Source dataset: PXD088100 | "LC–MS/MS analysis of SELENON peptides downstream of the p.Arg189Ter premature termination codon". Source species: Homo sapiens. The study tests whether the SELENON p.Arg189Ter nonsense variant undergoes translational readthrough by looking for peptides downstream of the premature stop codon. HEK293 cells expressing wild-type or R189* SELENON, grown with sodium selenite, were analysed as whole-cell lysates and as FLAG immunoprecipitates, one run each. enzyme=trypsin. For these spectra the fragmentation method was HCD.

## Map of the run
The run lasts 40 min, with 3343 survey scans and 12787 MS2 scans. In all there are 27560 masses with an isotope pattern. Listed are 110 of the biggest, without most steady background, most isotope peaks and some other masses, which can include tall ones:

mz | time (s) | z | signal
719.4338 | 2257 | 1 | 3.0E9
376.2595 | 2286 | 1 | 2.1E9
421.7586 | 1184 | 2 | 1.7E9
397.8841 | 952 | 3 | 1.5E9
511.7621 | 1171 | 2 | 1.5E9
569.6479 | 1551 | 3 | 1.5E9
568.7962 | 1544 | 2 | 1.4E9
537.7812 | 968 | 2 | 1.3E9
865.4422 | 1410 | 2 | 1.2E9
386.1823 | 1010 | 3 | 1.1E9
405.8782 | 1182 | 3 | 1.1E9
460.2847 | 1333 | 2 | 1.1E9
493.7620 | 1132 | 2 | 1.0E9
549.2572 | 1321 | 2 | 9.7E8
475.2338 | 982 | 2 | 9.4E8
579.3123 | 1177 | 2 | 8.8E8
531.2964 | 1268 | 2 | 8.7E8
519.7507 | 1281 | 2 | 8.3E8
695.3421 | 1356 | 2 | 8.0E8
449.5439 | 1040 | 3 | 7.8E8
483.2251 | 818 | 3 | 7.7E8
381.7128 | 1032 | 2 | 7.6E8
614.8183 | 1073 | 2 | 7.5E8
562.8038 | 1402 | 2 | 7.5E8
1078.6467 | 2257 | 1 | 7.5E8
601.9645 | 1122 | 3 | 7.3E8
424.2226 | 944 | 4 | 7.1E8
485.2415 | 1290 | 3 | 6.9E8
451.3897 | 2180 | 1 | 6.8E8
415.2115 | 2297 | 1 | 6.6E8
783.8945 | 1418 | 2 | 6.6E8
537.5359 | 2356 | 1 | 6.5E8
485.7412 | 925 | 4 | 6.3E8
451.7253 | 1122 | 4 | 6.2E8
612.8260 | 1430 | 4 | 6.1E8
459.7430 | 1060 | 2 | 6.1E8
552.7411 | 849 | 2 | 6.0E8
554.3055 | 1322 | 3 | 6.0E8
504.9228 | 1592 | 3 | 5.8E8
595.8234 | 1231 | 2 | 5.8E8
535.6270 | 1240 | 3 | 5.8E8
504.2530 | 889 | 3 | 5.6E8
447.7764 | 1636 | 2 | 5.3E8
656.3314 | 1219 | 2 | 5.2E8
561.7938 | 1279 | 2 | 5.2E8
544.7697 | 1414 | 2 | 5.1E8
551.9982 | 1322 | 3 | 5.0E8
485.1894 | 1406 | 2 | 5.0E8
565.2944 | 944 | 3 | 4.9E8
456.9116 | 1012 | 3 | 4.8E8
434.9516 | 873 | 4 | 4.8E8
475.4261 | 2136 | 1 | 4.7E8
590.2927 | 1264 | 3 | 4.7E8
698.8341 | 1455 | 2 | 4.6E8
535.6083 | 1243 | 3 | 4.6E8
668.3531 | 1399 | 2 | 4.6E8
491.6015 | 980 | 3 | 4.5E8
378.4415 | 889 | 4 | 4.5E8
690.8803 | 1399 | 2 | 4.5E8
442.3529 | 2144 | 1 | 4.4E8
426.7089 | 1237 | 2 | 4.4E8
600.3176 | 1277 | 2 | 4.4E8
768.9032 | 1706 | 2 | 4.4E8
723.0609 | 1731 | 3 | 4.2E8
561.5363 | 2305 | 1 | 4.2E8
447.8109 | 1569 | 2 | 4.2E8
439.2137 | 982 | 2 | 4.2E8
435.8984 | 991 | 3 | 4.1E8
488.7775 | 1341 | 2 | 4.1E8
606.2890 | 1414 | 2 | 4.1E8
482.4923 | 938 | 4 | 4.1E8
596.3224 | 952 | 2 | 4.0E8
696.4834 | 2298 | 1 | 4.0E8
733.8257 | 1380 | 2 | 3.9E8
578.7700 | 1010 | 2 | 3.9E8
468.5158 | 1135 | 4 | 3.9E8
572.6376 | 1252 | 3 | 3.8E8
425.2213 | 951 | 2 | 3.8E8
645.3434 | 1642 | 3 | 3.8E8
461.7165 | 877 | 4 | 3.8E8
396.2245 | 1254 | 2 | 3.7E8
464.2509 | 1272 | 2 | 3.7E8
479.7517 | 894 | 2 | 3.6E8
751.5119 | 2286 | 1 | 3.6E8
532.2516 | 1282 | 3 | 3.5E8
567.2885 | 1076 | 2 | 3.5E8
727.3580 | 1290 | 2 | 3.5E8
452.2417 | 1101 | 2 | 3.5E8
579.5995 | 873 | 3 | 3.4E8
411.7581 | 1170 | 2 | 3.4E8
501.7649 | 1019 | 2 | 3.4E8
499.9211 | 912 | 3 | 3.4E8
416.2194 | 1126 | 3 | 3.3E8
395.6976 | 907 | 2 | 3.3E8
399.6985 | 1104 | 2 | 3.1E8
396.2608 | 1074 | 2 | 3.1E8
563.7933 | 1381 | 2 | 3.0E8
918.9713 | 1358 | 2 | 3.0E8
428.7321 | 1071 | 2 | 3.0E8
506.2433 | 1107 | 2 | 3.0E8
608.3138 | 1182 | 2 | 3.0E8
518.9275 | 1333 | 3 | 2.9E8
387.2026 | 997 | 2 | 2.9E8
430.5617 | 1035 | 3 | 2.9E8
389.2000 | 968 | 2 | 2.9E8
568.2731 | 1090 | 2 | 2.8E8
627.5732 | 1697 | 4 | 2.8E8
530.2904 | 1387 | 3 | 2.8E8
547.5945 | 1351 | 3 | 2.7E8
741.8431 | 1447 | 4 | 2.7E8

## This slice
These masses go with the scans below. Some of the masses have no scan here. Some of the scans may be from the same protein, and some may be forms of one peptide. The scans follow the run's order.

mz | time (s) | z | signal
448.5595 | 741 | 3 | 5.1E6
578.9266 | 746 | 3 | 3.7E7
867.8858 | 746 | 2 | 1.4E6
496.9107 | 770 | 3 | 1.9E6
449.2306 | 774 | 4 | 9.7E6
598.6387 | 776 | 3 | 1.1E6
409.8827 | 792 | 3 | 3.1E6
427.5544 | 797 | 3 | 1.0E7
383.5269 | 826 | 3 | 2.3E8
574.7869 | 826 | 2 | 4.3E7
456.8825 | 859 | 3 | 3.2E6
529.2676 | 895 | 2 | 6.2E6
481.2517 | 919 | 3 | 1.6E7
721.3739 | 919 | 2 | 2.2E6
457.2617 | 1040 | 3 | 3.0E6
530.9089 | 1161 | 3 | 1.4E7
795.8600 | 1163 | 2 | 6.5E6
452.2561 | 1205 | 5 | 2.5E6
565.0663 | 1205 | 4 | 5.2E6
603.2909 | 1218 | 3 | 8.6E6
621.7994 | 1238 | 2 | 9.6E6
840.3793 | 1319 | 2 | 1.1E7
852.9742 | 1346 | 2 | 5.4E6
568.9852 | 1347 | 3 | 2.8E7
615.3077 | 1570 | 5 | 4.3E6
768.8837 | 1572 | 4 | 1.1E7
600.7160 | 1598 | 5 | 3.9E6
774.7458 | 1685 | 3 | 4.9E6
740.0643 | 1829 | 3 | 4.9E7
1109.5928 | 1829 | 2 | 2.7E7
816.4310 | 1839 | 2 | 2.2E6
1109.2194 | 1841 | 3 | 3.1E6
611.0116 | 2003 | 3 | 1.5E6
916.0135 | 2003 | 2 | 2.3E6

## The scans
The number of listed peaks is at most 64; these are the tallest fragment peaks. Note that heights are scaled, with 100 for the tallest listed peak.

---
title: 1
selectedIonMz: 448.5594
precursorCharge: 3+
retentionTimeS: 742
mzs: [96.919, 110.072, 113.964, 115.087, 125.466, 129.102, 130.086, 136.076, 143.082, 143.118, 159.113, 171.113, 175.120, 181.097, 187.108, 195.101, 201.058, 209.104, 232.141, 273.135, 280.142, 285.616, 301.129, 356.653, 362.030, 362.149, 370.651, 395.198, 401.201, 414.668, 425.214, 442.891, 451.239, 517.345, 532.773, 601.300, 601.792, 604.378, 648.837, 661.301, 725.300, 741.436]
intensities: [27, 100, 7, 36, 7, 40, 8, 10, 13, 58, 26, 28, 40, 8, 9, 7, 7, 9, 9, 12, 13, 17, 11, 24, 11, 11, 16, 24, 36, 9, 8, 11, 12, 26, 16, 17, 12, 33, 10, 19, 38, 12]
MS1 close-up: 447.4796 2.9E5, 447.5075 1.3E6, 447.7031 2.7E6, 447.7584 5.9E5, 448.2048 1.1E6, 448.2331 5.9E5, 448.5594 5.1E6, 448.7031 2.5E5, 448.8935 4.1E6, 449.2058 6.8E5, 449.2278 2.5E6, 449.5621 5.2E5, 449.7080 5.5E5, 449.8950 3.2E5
Sequence: AAHYC(+57.02)HSTLKR (99%)
Peak labels: 110.072 [imm. H] | 115.087 [a2] | 136.076 [imm. Y] | 143.082 [b2] | 175.120 [y1] | 209.104 [AH internal] | 273.135 [HY-CO internal] | 280.142 [b3] | 301.129 [HY internal] | 370.651 [b6++] | 401.201 [y9+++] | 442.891 [precursor-NH3+++] | 451.239 [y7++] | 517.345 [y4] | 532.773 [y8++] | 601.300 [y9++] | 604.378 [y5] | 741.436 [y6]

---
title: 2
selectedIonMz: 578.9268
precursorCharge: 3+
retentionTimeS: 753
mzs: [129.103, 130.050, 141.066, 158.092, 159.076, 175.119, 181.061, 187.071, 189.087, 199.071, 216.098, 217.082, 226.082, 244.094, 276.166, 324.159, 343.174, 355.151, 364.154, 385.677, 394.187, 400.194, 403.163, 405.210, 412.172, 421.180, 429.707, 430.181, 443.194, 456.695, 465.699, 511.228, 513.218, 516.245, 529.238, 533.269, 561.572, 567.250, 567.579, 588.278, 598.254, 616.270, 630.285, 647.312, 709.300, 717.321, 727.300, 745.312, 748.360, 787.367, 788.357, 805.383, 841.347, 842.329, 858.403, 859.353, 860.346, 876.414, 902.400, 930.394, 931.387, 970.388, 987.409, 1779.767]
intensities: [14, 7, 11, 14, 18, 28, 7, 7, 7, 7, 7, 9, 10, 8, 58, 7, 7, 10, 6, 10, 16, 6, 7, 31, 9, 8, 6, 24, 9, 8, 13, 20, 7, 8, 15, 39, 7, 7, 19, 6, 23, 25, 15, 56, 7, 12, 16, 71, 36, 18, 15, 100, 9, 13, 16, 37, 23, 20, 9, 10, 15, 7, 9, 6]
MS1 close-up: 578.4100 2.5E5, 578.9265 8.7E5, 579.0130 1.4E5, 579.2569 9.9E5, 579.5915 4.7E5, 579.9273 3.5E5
Sequence: EGRGESENAGTNQETR (99%)
Peak labels: 158.092 [y1-NH3] | 159.076 [a2] | 175.119 [y1] | 187.071 [b2] | 189.087 [ES-CO internal] | 199.071 [ES-H2O internal] | 216.098 [TN internal] | 217.082 [ES internal] | 226.082 [EN-H2O internal] | 244.094 [EN internal] | 276.166 [y2] | 324.159 [y5++] | 343.174 [b3] | 364.154 [b7-H2O++] | 394.187 [y7-H2O++] | 400.194 [b4] | 405.210 [y3] | 421.180 [b8-H2O++] | 429.707 [y8-H2O++] | 430.181 [b8++] | 456.695 [b9-H2O++] | 465.699 [b9++] | 511.228 [b5-H2O] | 516.245 [y4-NH3] | 529.238 [b5] | 533.269 [y4] | 588.278 [a6] | 598.254 [b6-H2O] | 616.270 [b6] | 630.285 [y5-NH3] | 647.312 [y5] | 717.321 [a7] | 727.300 [b7-H2O] | 745.312 [b7] | 748.360 [y6] | 787.367 [y7-H2O] | 788.357 [y7-NH3] | 805.383 [y7] | 841.347 [b8-H2O] | 842.329 [b8-NH3] | 858.403 [y8-H2O] | 859.353 [b8] | 876.414 [y8] | 902.400 [a9] | 930.394 [b9] | 970.388 [b10-NH3] | 987.409 [b10]

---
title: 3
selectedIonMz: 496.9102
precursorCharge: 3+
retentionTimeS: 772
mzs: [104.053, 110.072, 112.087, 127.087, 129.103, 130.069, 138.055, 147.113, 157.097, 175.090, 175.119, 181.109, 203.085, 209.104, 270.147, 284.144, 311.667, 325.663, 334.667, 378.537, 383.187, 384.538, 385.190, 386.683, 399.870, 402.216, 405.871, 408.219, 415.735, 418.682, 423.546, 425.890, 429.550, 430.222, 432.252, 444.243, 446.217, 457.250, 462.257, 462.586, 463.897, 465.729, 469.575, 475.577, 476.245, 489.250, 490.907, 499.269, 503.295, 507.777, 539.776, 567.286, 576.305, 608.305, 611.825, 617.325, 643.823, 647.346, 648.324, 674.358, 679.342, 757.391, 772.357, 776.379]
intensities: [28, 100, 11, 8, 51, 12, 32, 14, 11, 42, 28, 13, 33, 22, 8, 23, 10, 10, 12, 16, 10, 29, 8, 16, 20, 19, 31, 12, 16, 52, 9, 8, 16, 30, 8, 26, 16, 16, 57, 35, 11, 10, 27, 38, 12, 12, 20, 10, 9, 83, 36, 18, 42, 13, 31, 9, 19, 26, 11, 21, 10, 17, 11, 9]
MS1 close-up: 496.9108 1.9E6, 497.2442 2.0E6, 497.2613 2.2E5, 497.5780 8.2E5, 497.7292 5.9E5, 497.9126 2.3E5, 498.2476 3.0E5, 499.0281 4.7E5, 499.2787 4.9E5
Sequence: MAAHTM(+15.99)GNATVGRR (99%)
Peak labels: 104.053 [imm. M] | 110.072 [imm. H] | 112.087 [imm. R-NH3] | 175.090 [a2] | 175.119 [y1] | 203.085 [b2] | 405.871 [y11+++] | 415.735 [y8++] | 429.550 [y12+++] | 457.250 [y9-CH4SO++] | 475.577 [precursor-CH4SO+++] | 489.250 [y9++] | 490.907 [precursor-H2O+++] | 507.777 [y10-CH4SO++] | 539.776 [y10++] | 576.305 [y11-CH4SO++] | 608.305 [y11++] | 611.825 [y12-CH4SO++] | 643.823 [y12++] | 647.346 [y13-CH4SO++] | 679.342 [y13++]

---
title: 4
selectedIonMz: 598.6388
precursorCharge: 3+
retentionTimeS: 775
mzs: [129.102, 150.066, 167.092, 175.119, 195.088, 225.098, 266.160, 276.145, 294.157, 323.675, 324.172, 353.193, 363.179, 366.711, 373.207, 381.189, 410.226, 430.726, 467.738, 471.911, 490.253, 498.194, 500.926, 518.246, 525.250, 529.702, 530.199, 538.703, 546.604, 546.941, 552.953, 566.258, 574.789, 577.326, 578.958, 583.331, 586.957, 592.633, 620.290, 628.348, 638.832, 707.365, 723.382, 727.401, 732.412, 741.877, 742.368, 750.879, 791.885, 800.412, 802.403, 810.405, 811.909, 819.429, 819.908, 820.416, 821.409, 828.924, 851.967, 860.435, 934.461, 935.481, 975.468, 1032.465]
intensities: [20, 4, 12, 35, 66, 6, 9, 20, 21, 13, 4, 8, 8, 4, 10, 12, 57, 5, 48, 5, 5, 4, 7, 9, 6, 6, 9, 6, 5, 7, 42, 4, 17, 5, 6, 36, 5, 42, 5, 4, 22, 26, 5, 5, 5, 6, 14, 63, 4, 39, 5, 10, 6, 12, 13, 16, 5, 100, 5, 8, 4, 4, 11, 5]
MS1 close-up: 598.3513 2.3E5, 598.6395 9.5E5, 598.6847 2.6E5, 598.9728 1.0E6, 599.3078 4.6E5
Sequence: HGVSHKVDDSSGSIGRR (99%)
Peak labels: 167.092 [a2] | 175.119 [y1] | 195.088 [b2] | 225.098 [SH internal] | 266.160 [a3] | 276.145 [b3-H2O] | 294.157 [b3] | 323.675 [b6++] | 353.193 [a4] | 363.179 [b4-H2O] | 366.711 [y7++] | 373.207 [b7++] | 381.189 [b4] | 410.226 [y8++] | 430.726 [b8++] | 467.738 [y9++] | 490.253 [a5] | 500.926 [y14+++] | 518.246 [b5] | 525.250 [y10++] | 552.953 [y16+++] | 566.258 [b11-H2O++] | 574.789 [y11++] | 592.633 [precursor-H2O+++] | 628.348 [y6-NH3] | 638.832 [y12++] | 707.365 [y13++] | 727.401 [b7-H2O] | 732.412 [y7] | 741.877 [y14-H2O++] | 742.368 [y14-NH3++] | 750.879 [y14++] | 800.412 [y15++] | 802.403 [y8-NH3] | 810.405 [b16++] | 819.908 [y16-H2O++] | 820.416 [y16-NH3++] | 828.924 [y16++] | 860.435 [b8] | 934.461 [y9] | 975.468 [b9] | 1032.465 [y10-NH3]

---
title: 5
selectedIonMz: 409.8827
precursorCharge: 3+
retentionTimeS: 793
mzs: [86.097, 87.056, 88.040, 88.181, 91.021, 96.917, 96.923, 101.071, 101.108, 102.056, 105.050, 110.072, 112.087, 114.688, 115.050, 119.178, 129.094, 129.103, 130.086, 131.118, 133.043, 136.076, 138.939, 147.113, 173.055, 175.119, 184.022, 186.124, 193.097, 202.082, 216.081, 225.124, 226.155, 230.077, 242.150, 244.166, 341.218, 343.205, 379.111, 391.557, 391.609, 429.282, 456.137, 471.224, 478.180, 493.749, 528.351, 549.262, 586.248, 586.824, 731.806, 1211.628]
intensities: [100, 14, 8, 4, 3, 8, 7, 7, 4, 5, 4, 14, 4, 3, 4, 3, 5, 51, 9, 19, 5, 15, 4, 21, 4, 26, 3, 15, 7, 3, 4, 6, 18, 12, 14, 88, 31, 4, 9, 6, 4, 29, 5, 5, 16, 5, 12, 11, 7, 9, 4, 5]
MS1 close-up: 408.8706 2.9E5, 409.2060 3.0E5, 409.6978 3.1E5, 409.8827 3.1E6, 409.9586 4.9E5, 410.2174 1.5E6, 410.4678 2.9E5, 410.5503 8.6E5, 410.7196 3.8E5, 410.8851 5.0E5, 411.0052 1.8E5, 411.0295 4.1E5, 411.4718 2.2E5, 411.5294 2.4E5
Sequence: IQNN(+0.98)DNVGKPK (50%); else IQN(+0.98)NDNVGKPK (40%)
Same sequence; the site is what is uncertain.
Peak labels, assuming the first: 86.097 [imm. L/I] | 87.056 [imm. N] | 88.040 [imm. D] | 101.071 [imm. Q] | 101.108 [imm. K] | 129.103 [y1-H2O] | 130.086 [y1-NH3] | 147.113 [y1] | 186.124 [GK internal] | 202.082 [NN(+0.98)-CO internal] | 225.124 [b2-NH3] | 226.155 [y2-H2O] | 230.077 [NN(+0.98) internal] | 242.150 [b2] | 244.166 [y2] | 429.282 [y4] | 471.224 [b4] | 493.749 [y9++] | 528.351 [y5] | 549.262 [y10-NH3++] | 586.248 [b5]

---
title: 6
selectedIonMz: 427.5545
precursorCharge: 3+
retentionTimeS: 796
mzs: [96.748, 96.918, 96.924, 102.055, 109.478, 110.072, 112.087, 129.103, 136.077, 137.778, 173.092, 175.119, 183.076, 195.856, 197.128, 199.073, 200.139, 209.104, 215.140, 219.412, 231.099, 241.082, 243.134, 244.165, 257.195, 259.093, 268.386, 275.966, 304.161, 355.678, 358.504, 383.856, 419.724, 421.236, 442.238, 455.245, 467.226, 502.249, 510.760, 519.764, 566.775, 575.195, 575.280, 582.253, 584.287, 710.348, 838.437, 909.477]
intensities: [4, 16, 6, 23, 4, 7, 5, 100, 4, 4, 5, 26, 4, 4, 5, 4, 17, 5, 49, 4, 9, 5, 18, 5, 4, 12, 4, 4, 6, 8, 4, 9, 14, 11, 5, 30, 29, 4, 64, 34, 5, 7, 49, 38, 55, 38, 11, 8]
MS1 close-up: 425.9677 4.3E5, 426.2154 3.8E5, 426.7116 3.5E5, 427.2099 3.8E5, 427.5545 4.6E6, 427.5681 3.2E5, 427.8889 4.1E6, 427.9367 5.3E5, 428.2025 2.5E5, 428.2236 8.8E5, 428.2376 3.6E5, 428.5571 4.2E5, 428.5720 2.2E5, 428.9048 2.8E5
Sequence: LEEAKKDYER (99%)
Peak labels: 102.055 [imm. E] | 112.087 [imm. R-NH3] | 136.077 [imm. Y] | 175.119 [y1] | 200.139 [AK internal] | 215.140 [a2] | 231.099 [EE-CO internal] | 241.082 [EE-H2O internal] | 243.134 [b2] | 257.195 [KK internal] | 259.093 [EE internal] | 304.161 [y2] | 355.678 [y5++] | 419.724 [y6++] | 455.245 [y7++] | 467.226 [y3] | 510.760 [y8-H2O++] | 519.764 [y8++] | 575.280 [y9-H2O++] | 582.253 [y4] | 584.287 [y9++] | 710.348 [y5] | 838.437 [y6] | 909.477 [y7]

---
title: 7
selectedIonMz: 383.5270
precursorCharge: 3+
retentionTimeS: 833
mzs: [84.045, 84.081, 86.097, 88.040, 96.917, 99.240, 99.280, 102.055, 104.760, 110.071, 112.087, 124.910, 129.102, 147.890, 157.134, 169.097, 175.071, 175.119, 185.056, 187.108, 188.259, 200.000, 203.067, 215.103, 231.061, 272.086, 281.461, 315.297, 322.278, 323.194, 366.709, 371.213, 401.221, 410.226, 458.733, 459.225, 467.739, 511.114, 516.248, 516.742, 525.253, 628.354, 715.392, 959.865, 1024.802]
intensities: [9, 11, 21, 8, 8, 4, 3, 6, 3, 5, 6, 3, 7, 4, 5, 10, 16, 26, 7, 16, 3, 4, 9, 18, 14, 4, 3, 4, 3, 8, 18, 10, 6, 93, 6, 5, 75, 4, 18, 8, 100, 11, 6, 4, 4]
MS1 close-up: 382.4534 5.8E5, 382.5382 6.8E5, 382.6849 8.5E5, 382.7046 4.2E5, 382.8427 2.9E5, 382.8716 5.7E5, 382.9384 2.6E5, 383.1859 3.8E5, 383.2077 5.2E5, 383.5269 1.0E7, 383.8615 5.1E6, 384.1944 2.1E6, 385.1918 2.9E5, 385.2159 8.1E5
Compared with scan 4, the neutral mass is about 645.34 Da lighter. Recurring here: scan 4's y1, y7++, y8++, y9++ and y10++. Shifted by that mass: scan 4's b8 to 215.103 (b2 here).
Sequence: VDDSSGSIGRR (99%)
Peak labels: 86.097 [imm. L/I] | 88.040 [imm. D] | 112.087 [imm. R-NH3] | 175.071 [SS internal] | 175.119 [y1] | 185.056 [DS-H2O internal] | 187.108 [a2] | 203.067 [DS internal] | 215.103 [b2] | 231.061 [DD internal] | 323.194 [y6++] | 366.709 [y7++] | 371.213 [y3-NH3] | 401.221 [y8-H2O++] | 410.226 [y8++] | 458.733 [y9-H2O++] | 459.225 [y9-NH3++] | 467.739 [y9++] | 516.248 [y10-H2O++] | 516.742 [y10-NH3++] | 525.253 [y10++] | 628.354 [y6-NH3]

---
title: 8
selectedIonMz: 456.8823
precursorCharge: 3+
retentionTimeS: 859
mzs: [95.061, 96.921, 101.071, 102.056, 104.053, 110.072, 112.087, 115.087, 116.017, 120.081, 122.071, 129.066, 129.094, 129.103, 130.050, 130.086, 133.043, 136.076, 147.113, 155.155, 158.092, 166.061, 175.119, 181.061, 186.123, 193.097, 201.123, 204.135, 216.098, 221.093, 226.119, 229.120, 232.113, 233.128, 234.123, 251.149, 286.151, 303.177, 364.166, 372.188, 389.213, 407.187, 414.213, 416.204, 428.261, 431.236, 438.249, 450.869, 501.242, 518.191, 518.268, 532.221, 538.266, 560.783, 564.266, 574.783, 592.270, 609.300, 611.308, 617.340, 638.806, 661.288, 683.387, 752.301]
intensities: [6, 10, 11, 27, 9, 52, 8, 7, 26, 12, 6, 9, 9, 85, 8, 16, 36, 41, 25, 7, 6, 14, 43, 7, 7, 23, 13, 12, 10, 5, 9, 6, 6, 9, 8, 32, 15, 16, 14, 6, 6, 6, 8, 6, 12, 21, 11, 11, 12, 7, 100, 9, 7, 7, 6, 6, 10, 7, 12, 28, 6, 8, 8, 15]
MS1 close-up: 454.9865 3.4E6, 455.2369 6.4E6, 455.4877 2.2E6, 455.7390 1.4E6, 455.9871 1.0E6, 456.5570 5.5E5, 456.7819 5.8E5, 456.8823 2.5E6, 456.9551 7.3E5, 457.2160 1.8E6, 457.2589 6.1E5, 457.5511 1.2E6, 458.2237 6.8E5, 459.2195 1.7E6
Sequence: GYKDAGC(+57.02)VSQQR (99%)
Peak labels: 101.071 [imm. Q] | 112.087 [imm. R-NH3] | 133.043 [imm. C(cam)] | 136.076 [imm. Y] | 158.092 [y1-NH3] | 175.119 [y1] | 193.097 [a2] | 221.093 [b2] | 286.151 [y2-NH3] | 303.177 [y2] | 372.188 [KDAG internal] | 414.213 [y3-NH3] | 431.236 [y3] | 501.242 [y4-NH3] | 518.268 [y4] | 574.783 [y10++] | 592.270 [b6] | 617.340 [y5] | 752.301 [b7]

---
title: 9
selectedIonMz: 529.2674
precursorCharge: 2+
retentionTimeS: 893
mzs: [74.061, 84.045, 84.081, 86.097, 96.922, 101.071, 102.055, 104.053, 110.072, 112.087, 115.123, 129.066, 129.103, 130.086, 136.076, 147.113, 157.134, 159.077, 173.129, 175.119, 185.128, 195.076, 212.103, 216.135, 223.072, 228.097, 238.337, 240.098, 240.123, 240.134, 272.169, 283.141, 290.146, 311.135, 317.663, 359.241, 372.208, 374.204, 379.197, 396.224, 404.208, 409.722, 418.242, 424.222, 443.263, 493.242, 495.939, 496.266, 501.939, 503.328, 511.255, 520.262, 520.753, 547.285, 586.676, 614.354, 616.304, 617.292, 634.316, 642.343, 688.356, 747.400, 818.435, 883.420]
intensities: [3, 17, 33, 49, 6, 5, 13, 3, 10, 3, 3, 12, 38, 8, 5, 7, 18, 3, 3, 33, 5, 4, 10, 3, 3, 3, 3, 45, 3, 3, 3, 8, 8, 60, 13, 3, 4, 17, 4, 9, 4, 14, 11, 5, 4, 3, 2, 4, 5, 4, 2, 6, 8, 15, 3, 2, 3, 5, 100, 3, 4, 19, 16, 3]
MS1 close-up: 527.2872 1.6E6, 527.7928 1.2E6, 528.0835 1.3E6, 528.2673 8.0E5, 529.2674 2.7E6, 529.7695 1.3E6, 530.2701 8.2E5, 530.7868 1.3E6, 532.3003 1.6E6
Sequence: (-17.03)-QQAISEKDR (99%)
Peak labels: 84.045 [a1] | 84.081 [imm. K-NH3] | 86.097 [imm. L/I] | 101.071 [imm. Q] | 102.055 [imm. E] | 112.087 [imm. R-NH3] | 157.134 [AI-CO internal] | 175.119 [y1] | 185.128 [AI internal] | 212.103 [a2] | 223.072 [b2-NH3] | 240.098 [b2] | 283.141 [a3] | 290.146 [y2] | 311.135 [b3] | 317.663 [y5++] | 374.204 [y6++] | 396.224 [a4] | 409.722 [y7++] | 418.242 [y3] | 424.222 [b4] | 493.242 [b5-H2O] | 511.255 [b5] | 520.262 [precursor-H2O++] | 520.753 [precursor-NH3++] | 547.285 [y4] | 616.304 [y5-H2O] | 617.292 [y5-NH3] | 634.316 [y5] | 747.400 [y6] | 818.435 [y7] | 883.420 [b8]

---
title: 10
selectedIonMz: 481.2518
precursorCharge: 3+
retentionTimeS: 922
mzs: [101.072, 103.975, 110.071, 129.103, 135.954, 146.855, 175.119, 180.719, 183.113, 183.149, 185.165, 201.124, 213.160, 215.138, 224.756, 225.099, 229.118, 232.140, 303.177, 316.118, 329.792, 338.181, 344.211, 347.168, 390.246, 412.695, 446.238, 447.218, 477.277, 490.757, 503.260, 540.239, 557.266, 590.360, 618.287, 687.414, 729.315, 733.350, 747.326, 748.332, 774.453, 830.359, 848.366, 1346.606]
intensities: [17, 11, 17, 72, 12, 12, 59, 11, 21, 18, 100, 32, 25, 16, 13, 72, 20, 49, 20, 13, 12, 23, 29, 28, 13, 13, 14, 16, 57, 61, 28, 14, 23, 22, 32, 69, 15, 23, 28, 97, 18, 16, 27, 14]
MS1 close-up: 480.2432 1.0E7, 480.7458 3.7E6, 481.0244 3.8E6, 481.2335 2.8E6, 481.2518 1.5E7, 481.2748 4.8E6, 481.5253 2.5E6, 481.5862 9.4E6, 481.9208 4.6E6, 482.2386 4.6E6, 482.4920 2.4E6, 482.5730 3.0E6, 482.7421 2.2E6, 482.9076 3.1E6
Sequence: SHISDQSPLSSKR (99%)
Peak labels: 101.072 [imm. Q] | 110.071 [imm. H] | 175.119 [y1] | 225.099 [b2] | 338.181 [b3] | 344.211 [y6++] | 390.246 [y3] | 477.277 [y4] | 540.239 [b5] | 590.360 [y5] | 687.414 [y6] | 774.453 [y7]

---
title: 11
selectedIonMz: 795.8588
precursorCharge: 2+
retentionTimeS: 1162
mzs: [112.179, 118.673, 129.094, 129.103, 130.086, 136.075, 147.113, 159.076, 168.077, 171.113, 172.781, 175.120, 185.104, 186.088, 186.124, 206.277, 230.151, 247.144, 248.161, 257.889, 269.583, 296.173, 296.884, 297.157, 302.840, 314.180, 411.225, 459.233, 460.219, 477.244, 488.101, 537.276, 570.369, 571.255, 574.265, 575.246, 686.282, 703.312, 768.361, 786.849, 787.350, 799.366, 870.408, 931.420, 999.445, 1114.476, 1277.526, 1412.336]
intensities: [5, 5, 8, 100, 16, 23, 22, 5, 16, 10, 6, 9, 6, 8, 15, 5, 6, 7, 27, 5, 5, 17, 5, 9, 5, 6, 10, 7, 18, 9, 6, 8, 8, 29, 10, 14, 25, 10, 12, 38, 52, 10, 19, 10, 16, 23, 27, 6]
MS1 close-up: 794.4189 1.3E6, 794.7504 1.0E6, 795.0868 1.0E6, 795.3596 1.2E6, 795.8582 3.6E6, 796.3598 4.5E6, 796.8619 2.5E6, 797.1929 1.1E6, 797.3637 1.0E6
Sequence: QGKYDEAIDC(+57.02)YTK (99%)
Peak labels: 129.103 [y1-H2O] | 130.086 [y1-NH3] | 136.075 [imm. Y] | 147.113 [y1] | 168.077 [b2-H2O] | 186.088 [b2] | 186.124 [GK internal] | 230.151 [y2-H2O] | 248.161 [y2] | 296.173 [b3-H2O] | 297.157 [b3-NH3] | 314.180 [b3] | 411.225 [y3] | 459.233 [b4-H2O] | 460.219 [b4-NH3] | 477.244 [b4] | 571.255 [y4] | 574.265 [b5-H2O] | 575.246 [b5-NH3] | 686.282 [y5] | 703.312 [y11++] | 786.849 [precursor-H2O++] | 787.350 [precursor-NH3++] | 799.366 [y6] | 870.408 [y7] | 999.445 [y8] | 1114.476 [y9] | 1277.526 [y10]

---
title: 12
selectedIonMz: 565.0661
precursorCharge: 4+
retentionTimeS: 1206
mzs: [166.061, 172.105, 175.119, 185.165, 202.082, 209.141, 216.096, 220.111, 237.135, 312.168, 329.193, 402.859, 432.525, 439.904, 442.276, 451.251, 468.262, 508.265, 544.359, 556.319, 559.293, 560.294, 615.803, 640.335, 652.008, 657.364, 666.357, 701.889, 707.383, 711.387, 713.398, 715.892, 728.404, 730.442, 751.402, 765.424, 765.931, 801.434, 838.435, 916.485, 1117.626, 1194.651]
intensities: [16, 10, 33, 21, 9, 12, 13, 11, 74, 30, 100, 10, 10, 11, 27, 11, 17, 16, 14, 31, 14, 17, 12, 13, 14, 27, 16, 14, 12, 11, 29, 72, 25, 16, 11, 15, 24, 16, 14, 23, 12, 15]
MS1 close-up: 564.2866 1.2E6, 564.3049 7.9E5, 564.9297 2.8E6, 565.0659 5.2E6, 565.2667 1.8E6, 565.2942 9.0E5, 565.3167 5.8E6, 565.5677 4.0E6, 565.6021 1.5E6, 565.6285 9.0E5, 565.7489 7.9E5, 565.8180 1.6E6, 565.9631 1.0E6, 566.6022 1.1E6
Sequence: VHTSKGDLPREPLVATNLPGR (99%)
Peak labels: 175.119 [y1] | 209.141 [a2] | 216.096 [TN internal] | 237.135 [b2] | 312.168 [y3-NH3] | 329.193 [y3] | 439.904 [b12+++] | 442.276 [y4] | 556.319 [y5] | 640.335 [y6-NH3] | 657.364 [y6] | 701.889 [y13-NH3++] | 707.383 [b13-NH3++] | 715.892 [b13++] | 728.404 [y7] | 765.424 [b14++] | 765.931 [b14++ M+1] | 838.435 [b8]

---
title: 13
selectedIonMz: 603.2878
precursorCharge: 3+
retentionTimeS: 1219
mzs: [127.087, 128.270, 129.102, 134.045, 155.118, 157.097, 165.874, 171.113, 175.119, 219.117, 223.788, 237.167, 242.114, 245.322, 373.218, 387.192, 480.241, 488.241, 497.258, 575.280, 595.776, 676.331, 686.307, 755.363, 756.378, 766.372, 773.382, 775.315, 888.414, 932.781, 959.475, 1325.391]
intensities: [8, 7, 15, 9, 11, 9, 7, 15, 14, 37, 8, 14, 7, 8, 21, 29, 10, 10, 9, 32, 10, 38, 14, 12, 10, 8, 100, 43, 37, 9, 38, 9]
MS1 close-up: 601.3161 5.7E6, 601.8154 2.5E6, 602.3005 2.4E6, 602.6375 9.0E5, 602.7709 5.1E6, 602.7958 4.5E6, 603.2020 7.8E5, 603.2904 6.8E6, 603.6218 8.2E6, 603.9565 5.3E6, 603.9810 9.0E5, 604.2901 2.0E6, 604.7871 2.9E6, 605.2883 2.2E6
Sequence: KNSSQDDLFPTSDTPR (99%)
Peak labels: 175.119 [y1] | 373.218 [y3] | 387.192 [y7++] | 488.241 [y4] | 575.280 [y5] | 676.331 [y6] | 755.363 [y7-H2O] | 773.382 [y7] | 775.315 [b7] | 888.414 [b8]

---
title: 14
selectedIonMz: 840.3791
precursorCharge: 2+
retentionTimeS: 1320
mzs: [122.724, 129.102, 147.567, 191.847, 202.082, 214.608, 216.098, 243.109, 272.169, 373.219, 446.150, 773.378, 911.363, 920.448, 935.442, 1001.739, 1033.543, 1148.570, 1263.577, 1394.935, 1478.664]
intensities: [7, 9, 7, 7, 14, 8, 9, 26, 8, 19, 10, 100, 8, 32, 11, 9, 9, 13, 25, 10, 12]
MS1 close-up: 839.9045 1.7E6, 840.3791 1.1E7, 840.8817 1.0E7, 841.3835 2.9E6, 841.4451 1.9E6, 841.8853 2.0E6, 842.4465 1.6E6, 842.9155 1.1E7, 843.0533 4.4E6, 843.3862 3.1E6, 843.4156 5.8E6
Sequence: NSSQDDLFPTSDTPR (99%)
Peak labels: 202.082 [b2] | 216.098 [SQ internal] | 272.169 [y2] | 373.219 [y3] | 446.150 [SQDD internal] | 773.378 [y7] | 920.448 [y8] | 1033.543 [y9] | 1148.570 [y10] | 1263.577 [y11] | 1478.664 [y13]

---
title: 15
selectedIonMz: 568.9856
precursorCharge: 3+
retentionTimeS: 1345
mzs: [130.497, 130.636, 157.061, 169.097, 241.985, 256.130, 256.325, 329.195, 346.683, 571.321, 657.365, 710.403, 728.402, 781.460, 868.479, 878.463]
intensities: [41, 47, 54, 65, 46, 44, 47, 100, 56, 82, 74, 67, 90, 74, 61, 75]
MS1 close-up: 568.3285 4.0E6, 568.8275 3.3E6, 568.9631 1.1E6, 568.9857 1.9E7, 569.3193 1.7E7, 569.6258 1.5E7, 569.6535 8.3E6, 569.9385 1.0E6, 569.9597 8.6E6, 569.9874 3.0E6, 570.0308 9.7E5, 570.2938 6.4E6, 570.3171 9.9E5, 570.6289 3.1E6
Compared with scan 12, the neutral mass is about 552.30 Da lighter. Shared peaks include that scan's y3, y6 and y7.
Sequence: GDLPREPLVATNLPGR (90%)
Peak labels: 329.195 [y3] | 657.365 [y6] | 710.403 [y13++] | 728.402 [y7] | 878.463 [b8]

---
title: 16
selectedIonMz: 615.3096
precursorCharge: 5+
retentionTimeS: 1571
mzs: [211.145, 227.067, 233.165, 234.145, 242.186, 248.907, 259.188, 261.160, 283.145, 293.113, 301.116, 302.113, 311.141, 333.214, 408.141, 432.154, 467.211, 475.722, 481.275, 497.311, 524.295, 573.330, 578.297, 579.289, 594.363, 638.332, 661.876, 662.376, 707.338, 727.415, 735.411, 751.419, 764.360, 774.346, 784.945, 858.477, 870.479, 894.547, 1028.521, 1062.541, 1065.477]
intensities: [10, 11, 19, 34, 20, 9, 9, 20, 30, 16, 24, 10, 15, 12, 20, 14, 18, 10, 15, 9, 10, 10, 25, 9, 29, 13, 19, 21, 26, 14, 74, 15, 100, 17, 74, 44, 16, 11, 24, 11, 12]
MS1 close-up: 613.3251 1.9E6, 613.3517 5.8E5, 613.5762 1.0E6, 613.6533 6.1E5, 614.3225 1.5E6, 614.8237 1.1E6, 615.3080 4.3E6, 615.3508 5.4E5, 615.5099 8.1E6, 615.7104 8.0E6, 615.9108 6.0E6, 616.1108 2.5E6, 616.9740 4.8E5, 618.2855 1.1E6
Sequence: LKKPDQAIKGDQFVFYEDWGENMVSK (99%)
Peak labels: 234.145 [y2] | 242.186 [b2] | 261.160 [b7+++] | 283.145 [FY-CO internal] | 293.113 [YE internal] | 301.116 [GDQ internal] | 302.113 [DW internal] | 311.141 [FY internal] | 333.214 [y3] | 408.141 [YED internal] | 432.154 [GENM internal] | 467.211 [y8-NH3++] | 475.722 [y8++] | 578.297 [y5] | 661.876 [b12++] | 662.376 [b12++ M+1] | 707.338 [y6] | 735.411 [b13++] | 764.360 [y7] | 784.945 [b14++] | 858.477 [b15++] | 894.547 [b8] | 1065.477 [y9]

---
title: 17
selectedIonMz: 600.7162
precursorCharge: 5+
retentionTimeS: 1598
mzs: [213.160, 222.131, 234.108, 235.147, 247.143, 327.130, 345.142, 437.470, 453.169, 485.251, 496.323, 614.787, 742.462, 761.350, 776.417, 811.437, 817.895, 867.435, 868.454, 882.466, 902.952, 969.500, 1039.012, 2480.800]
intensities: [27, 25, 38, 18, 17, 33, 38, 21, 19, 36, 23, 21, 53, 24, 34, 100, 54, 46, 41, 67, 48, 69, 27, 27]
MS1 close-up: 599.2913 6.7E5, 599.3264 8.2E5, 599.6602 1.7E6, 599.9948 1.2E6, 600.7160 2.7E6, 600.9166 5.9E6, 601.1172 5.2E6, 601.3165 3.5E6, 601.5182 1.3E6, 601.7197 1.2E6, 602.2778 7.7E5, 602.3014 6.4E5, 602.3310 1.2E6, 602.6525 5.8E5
Sequence: LAVIEFHLGVNHIDTEELSAGEEHLVK (60%)
Peak labels: 345.142 [SAGE internal] | 453.169 [GEEH internal] | 485.251 [y9++] | 496.323 [y4] | 811.437 [y7] | 882.466 [y8] | 969.500 [y9] | 1039.012 [y19++]

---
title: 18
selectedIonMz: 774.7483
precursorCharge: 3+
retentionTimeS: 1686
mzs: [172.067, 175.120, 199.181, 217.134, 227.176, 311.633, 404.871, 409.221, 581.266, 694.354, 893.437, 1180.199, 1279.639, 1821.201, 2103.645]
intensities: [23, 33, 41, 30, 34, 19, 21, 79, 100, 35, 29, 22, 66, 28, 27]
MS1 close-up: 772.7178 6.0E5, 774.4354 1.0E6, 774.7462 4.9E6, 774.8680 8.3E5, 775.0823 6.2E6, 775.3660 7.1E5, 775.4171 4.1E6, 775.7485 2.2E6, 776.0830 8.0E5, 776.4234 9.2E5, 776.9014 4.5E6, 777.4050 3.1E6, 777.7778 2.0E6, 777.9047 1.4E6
Sequence: LLEFNQGKLPFAAAQIGN(+0.98)SFR (90%)
Peak labels: 175.120 [y1] | 199.181 [a2] | 227.176 [b2] | 409.221 [y3] | 581.266 [y5] | 694.354 [y6] | 1279.639 [y12]

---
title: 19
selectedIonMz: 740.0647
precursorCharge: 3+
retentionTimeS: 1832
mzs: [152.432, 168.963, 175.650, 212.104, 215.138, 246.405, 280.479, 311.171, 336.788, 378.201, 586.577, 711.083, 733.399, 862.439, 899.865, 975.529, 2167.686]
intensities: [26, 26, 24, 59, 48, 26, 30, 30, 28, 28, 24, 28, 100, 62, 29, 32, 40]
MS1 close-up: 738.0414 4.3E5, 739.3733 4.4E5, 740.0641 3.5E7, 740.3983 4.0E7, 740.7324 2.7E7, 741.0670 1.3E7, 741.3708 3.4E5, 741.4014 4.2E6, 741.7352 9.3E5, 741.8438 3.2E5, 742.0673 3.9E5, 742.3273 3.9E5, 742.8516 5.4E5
Sequence: TLYVEEVVPNVIEPSFGLGR (90%)
Peak labels: 212.104 [PN internal] | 215.138 [b2] | 311.171 [VPN internal] | 378.201 [b3] | 733.399 [y7] | 862.439 [y8] | 975.529 [y9]

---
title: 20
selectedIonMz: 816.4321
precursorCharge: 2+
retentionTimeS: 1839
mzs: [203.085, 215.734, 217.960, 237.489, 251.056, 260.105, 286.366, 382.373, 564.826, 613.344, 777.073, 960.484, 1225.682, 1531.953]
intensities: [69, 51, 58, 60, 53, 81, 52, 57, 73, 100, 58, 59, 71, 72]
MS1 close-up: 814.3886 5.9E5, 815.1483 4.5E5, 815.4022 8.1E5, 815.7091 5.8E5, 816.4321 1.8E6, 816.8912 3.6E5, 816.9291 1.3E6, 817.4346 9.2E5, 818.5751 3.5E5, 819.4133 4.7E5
Sequence: MAGFPPLVAEDIMLK (90%)
Peak labels: 203.085 [b2] | 260.105 [b3] | 613.344 [y11++] | 1225.682 [y11]

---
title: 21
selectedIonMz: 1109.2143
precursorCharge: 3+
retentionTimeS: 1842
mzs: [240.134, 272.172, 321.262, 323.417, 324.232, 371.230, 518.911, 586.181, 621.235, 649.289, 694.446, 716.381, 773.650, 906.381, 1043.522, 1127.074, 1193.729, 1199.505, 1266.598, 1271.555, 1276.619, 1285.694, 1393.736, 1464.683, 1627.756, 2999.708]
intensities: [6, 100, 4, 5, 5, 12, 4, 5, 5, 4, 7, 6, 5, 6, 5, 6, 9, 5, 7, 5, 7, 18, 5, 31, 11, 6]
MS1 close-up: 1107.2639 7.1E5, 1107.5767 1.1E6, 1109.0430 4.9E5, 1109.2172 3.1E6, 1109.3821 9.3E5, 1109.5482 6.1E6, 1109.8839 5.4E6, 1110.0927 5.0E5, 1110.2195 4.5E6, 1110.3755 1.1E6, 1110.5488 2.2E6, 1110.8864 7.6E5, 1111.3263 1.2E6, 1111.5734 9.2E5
Sequence: EKIPIIVGDYGPMWVYPTSTFDC(+57.02)VVADPR (60%)
Peak labels: 240.134 [b2-H2O] | 272.172 [y2] | 371.230 [b3] | 649.289 [PTSTFD internal] | 694.446 [b6] | 1266.598 [y11] | 1464.683 [y13] | 1627.756 [y14]

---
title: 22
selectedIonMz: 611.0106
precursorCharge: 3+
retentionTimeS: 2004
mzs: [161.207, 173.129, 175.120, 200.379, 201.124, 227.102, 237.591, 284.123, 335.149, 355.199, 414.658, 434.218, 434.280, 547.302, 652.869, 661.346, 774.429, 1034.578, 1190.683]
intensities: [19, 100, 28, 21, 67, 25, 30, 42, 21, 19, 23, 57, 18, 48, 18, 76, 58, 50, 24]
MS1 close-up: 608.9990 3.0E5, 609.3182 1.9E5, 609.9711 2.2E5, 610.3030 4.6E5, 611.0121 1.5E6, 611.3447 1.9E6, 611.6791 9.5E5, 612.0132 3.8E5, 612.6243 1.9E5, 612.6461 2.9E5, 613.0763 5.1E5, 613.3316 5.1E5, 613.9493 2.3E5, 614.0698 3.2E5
Sequence: SILTPEGVFILNLVC(+57.02)R (99%)
Peak labels: 173.129 [a2] | 175.120 [y1] | 201.124 [b2] | 227.102 [PE internal] | 284.123 [PEG internal] | 335.149 [y2] | 434.218 [y3] | 547.302 [y4] | 661.346 [y5] | 774.429 [y6] | 1034.578 [y8] | 1190.683 [y10]

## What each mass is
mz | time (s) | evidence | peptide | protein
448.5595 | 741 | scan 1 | AAHYC(+57.02)HSTLKR | KIFBP
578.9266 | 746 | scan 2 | EGRGESENAGTNQETR | SRSF4
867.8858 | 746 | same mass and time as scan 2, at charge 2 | EGRGESENAGTNQETR | SRSF4
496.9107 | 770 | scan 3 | MAAHTM(+15.99)GNATVGRR | TMPO
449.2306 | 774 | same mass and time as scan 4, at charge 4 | HGVSHKVDDSSGSIGRR | GARS1
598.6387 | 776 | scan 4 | HGVSHKVDDSSGSIGRR | GARS1
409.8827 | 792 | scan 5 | IQNN(+0.98)DNVGKPK (site uncertain) | SRSF4
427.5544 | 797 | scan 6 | LEEAKKDYER | RPAP3
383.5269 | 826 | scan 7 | VDDSSGSIGRR | GARS1
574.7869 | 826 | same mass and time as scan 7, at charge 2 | VDDSSGSIGRR | GARS1
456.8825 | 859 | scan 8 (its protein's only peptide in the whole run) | GYKDAGC(+57.02)VSQQR | MTO1 (rests on one peptide)
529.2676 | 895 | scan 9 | (-17.03)-QQAISEKDR | RPAP3
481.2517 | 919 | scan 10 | SHISDQSPLSSKR | TMPO
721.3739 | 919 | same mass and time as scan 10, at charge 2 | SHISDQSPLSSKR | TMPO
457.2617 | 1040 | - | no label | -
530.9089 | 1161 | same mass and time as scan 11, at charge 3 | QGKYDEAIDC(+57.02)YTK | RPAP3
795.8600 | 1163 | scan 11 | QGKYDEAIDC(+57.02)YTK | RPAP3
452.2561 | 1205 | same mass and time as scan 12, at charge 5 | VHTSKGDLPREPLVATNLPGR | TMPO
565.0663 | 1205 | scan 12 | VHTSKGDLPREPLVATNLPGR | TMPO
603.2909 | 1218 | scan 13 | KNSSQDDLFPTSDTPR | RPAP3
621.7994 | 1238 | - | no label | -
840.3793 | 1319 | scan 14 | NSSQDDLFPTSDTPR | RPAP3
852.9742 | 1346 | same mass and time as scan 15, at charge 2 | GDLPREPLVATNLPGR | TMPO
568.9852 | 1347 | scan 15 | GDLPREPLVATNLPGR | TMPO
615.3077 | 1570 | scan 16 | LKKPDQAIKGDQFVFYEDWGENMVSK | APEH
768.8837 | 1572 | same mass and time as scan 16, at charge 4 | LKKPDQAIKGDQFVFYEDWGENMVSK | APEH
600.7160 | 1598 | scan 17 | LAVIEFHLGVNHIDTEELSAGEEHLVK (uncertain) | KIFBP, if the peptide is right
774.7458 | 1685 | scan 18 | LLEFNQGKLPFAAAQIGN(+0.98)SFR | GARS1
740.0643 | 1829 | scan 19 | TLYVEEVVPNVIEPSFGLGR | GARS1
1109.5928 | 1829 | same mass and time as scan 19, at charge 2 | TLYVEEVVPNVIEPSFGLGR | GARS1
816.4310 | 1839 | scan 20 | MAGFPPLVAEDIMLK | NOA1
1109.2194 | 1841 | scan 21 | EKIPIIVGDYGPMWVYPTSTFDC(+57.02)VVADPR (uncertain) | SNX9, if the peptide is right
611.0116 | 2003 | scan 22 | SILTPEGVFILNLVC(+57.02)R | METTL13
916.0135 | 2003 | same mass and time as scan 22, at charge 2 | SILTPEGVFILNLVC(+57.02)R | METTL13

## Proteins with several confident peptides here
- Scans 2 and 5: 2 peptides of Serine/arginine-rich splicing factor 4 (SRSF4, Q08170). These scans cover residues 277-287 and 426-441 of its 494 residues.
- Scans 3, 10, 12 and 15: 4 peptides of Lamina-associated polypeptide 2, isoform alpha (TMPO, P42166). These scans cover residues 244-264, 345-357 and 638-651 of its 694 residues.
- Scans 4, 7, 18 and 19: 4 peptides of Glycine--tRNA ligase (GARS1, P41250). These scans cover residues 311-331, 564-583 and 641-657 of its 739 residues.
- Scans 6, 9, 11, 13 and 14: 5 peptides of RNA polymerase II-associated protein 3 (RPAP3, Q9H6T3). These scans cover residues 146-158, 217-226, 280-288 and 478-493 of its 665 residues.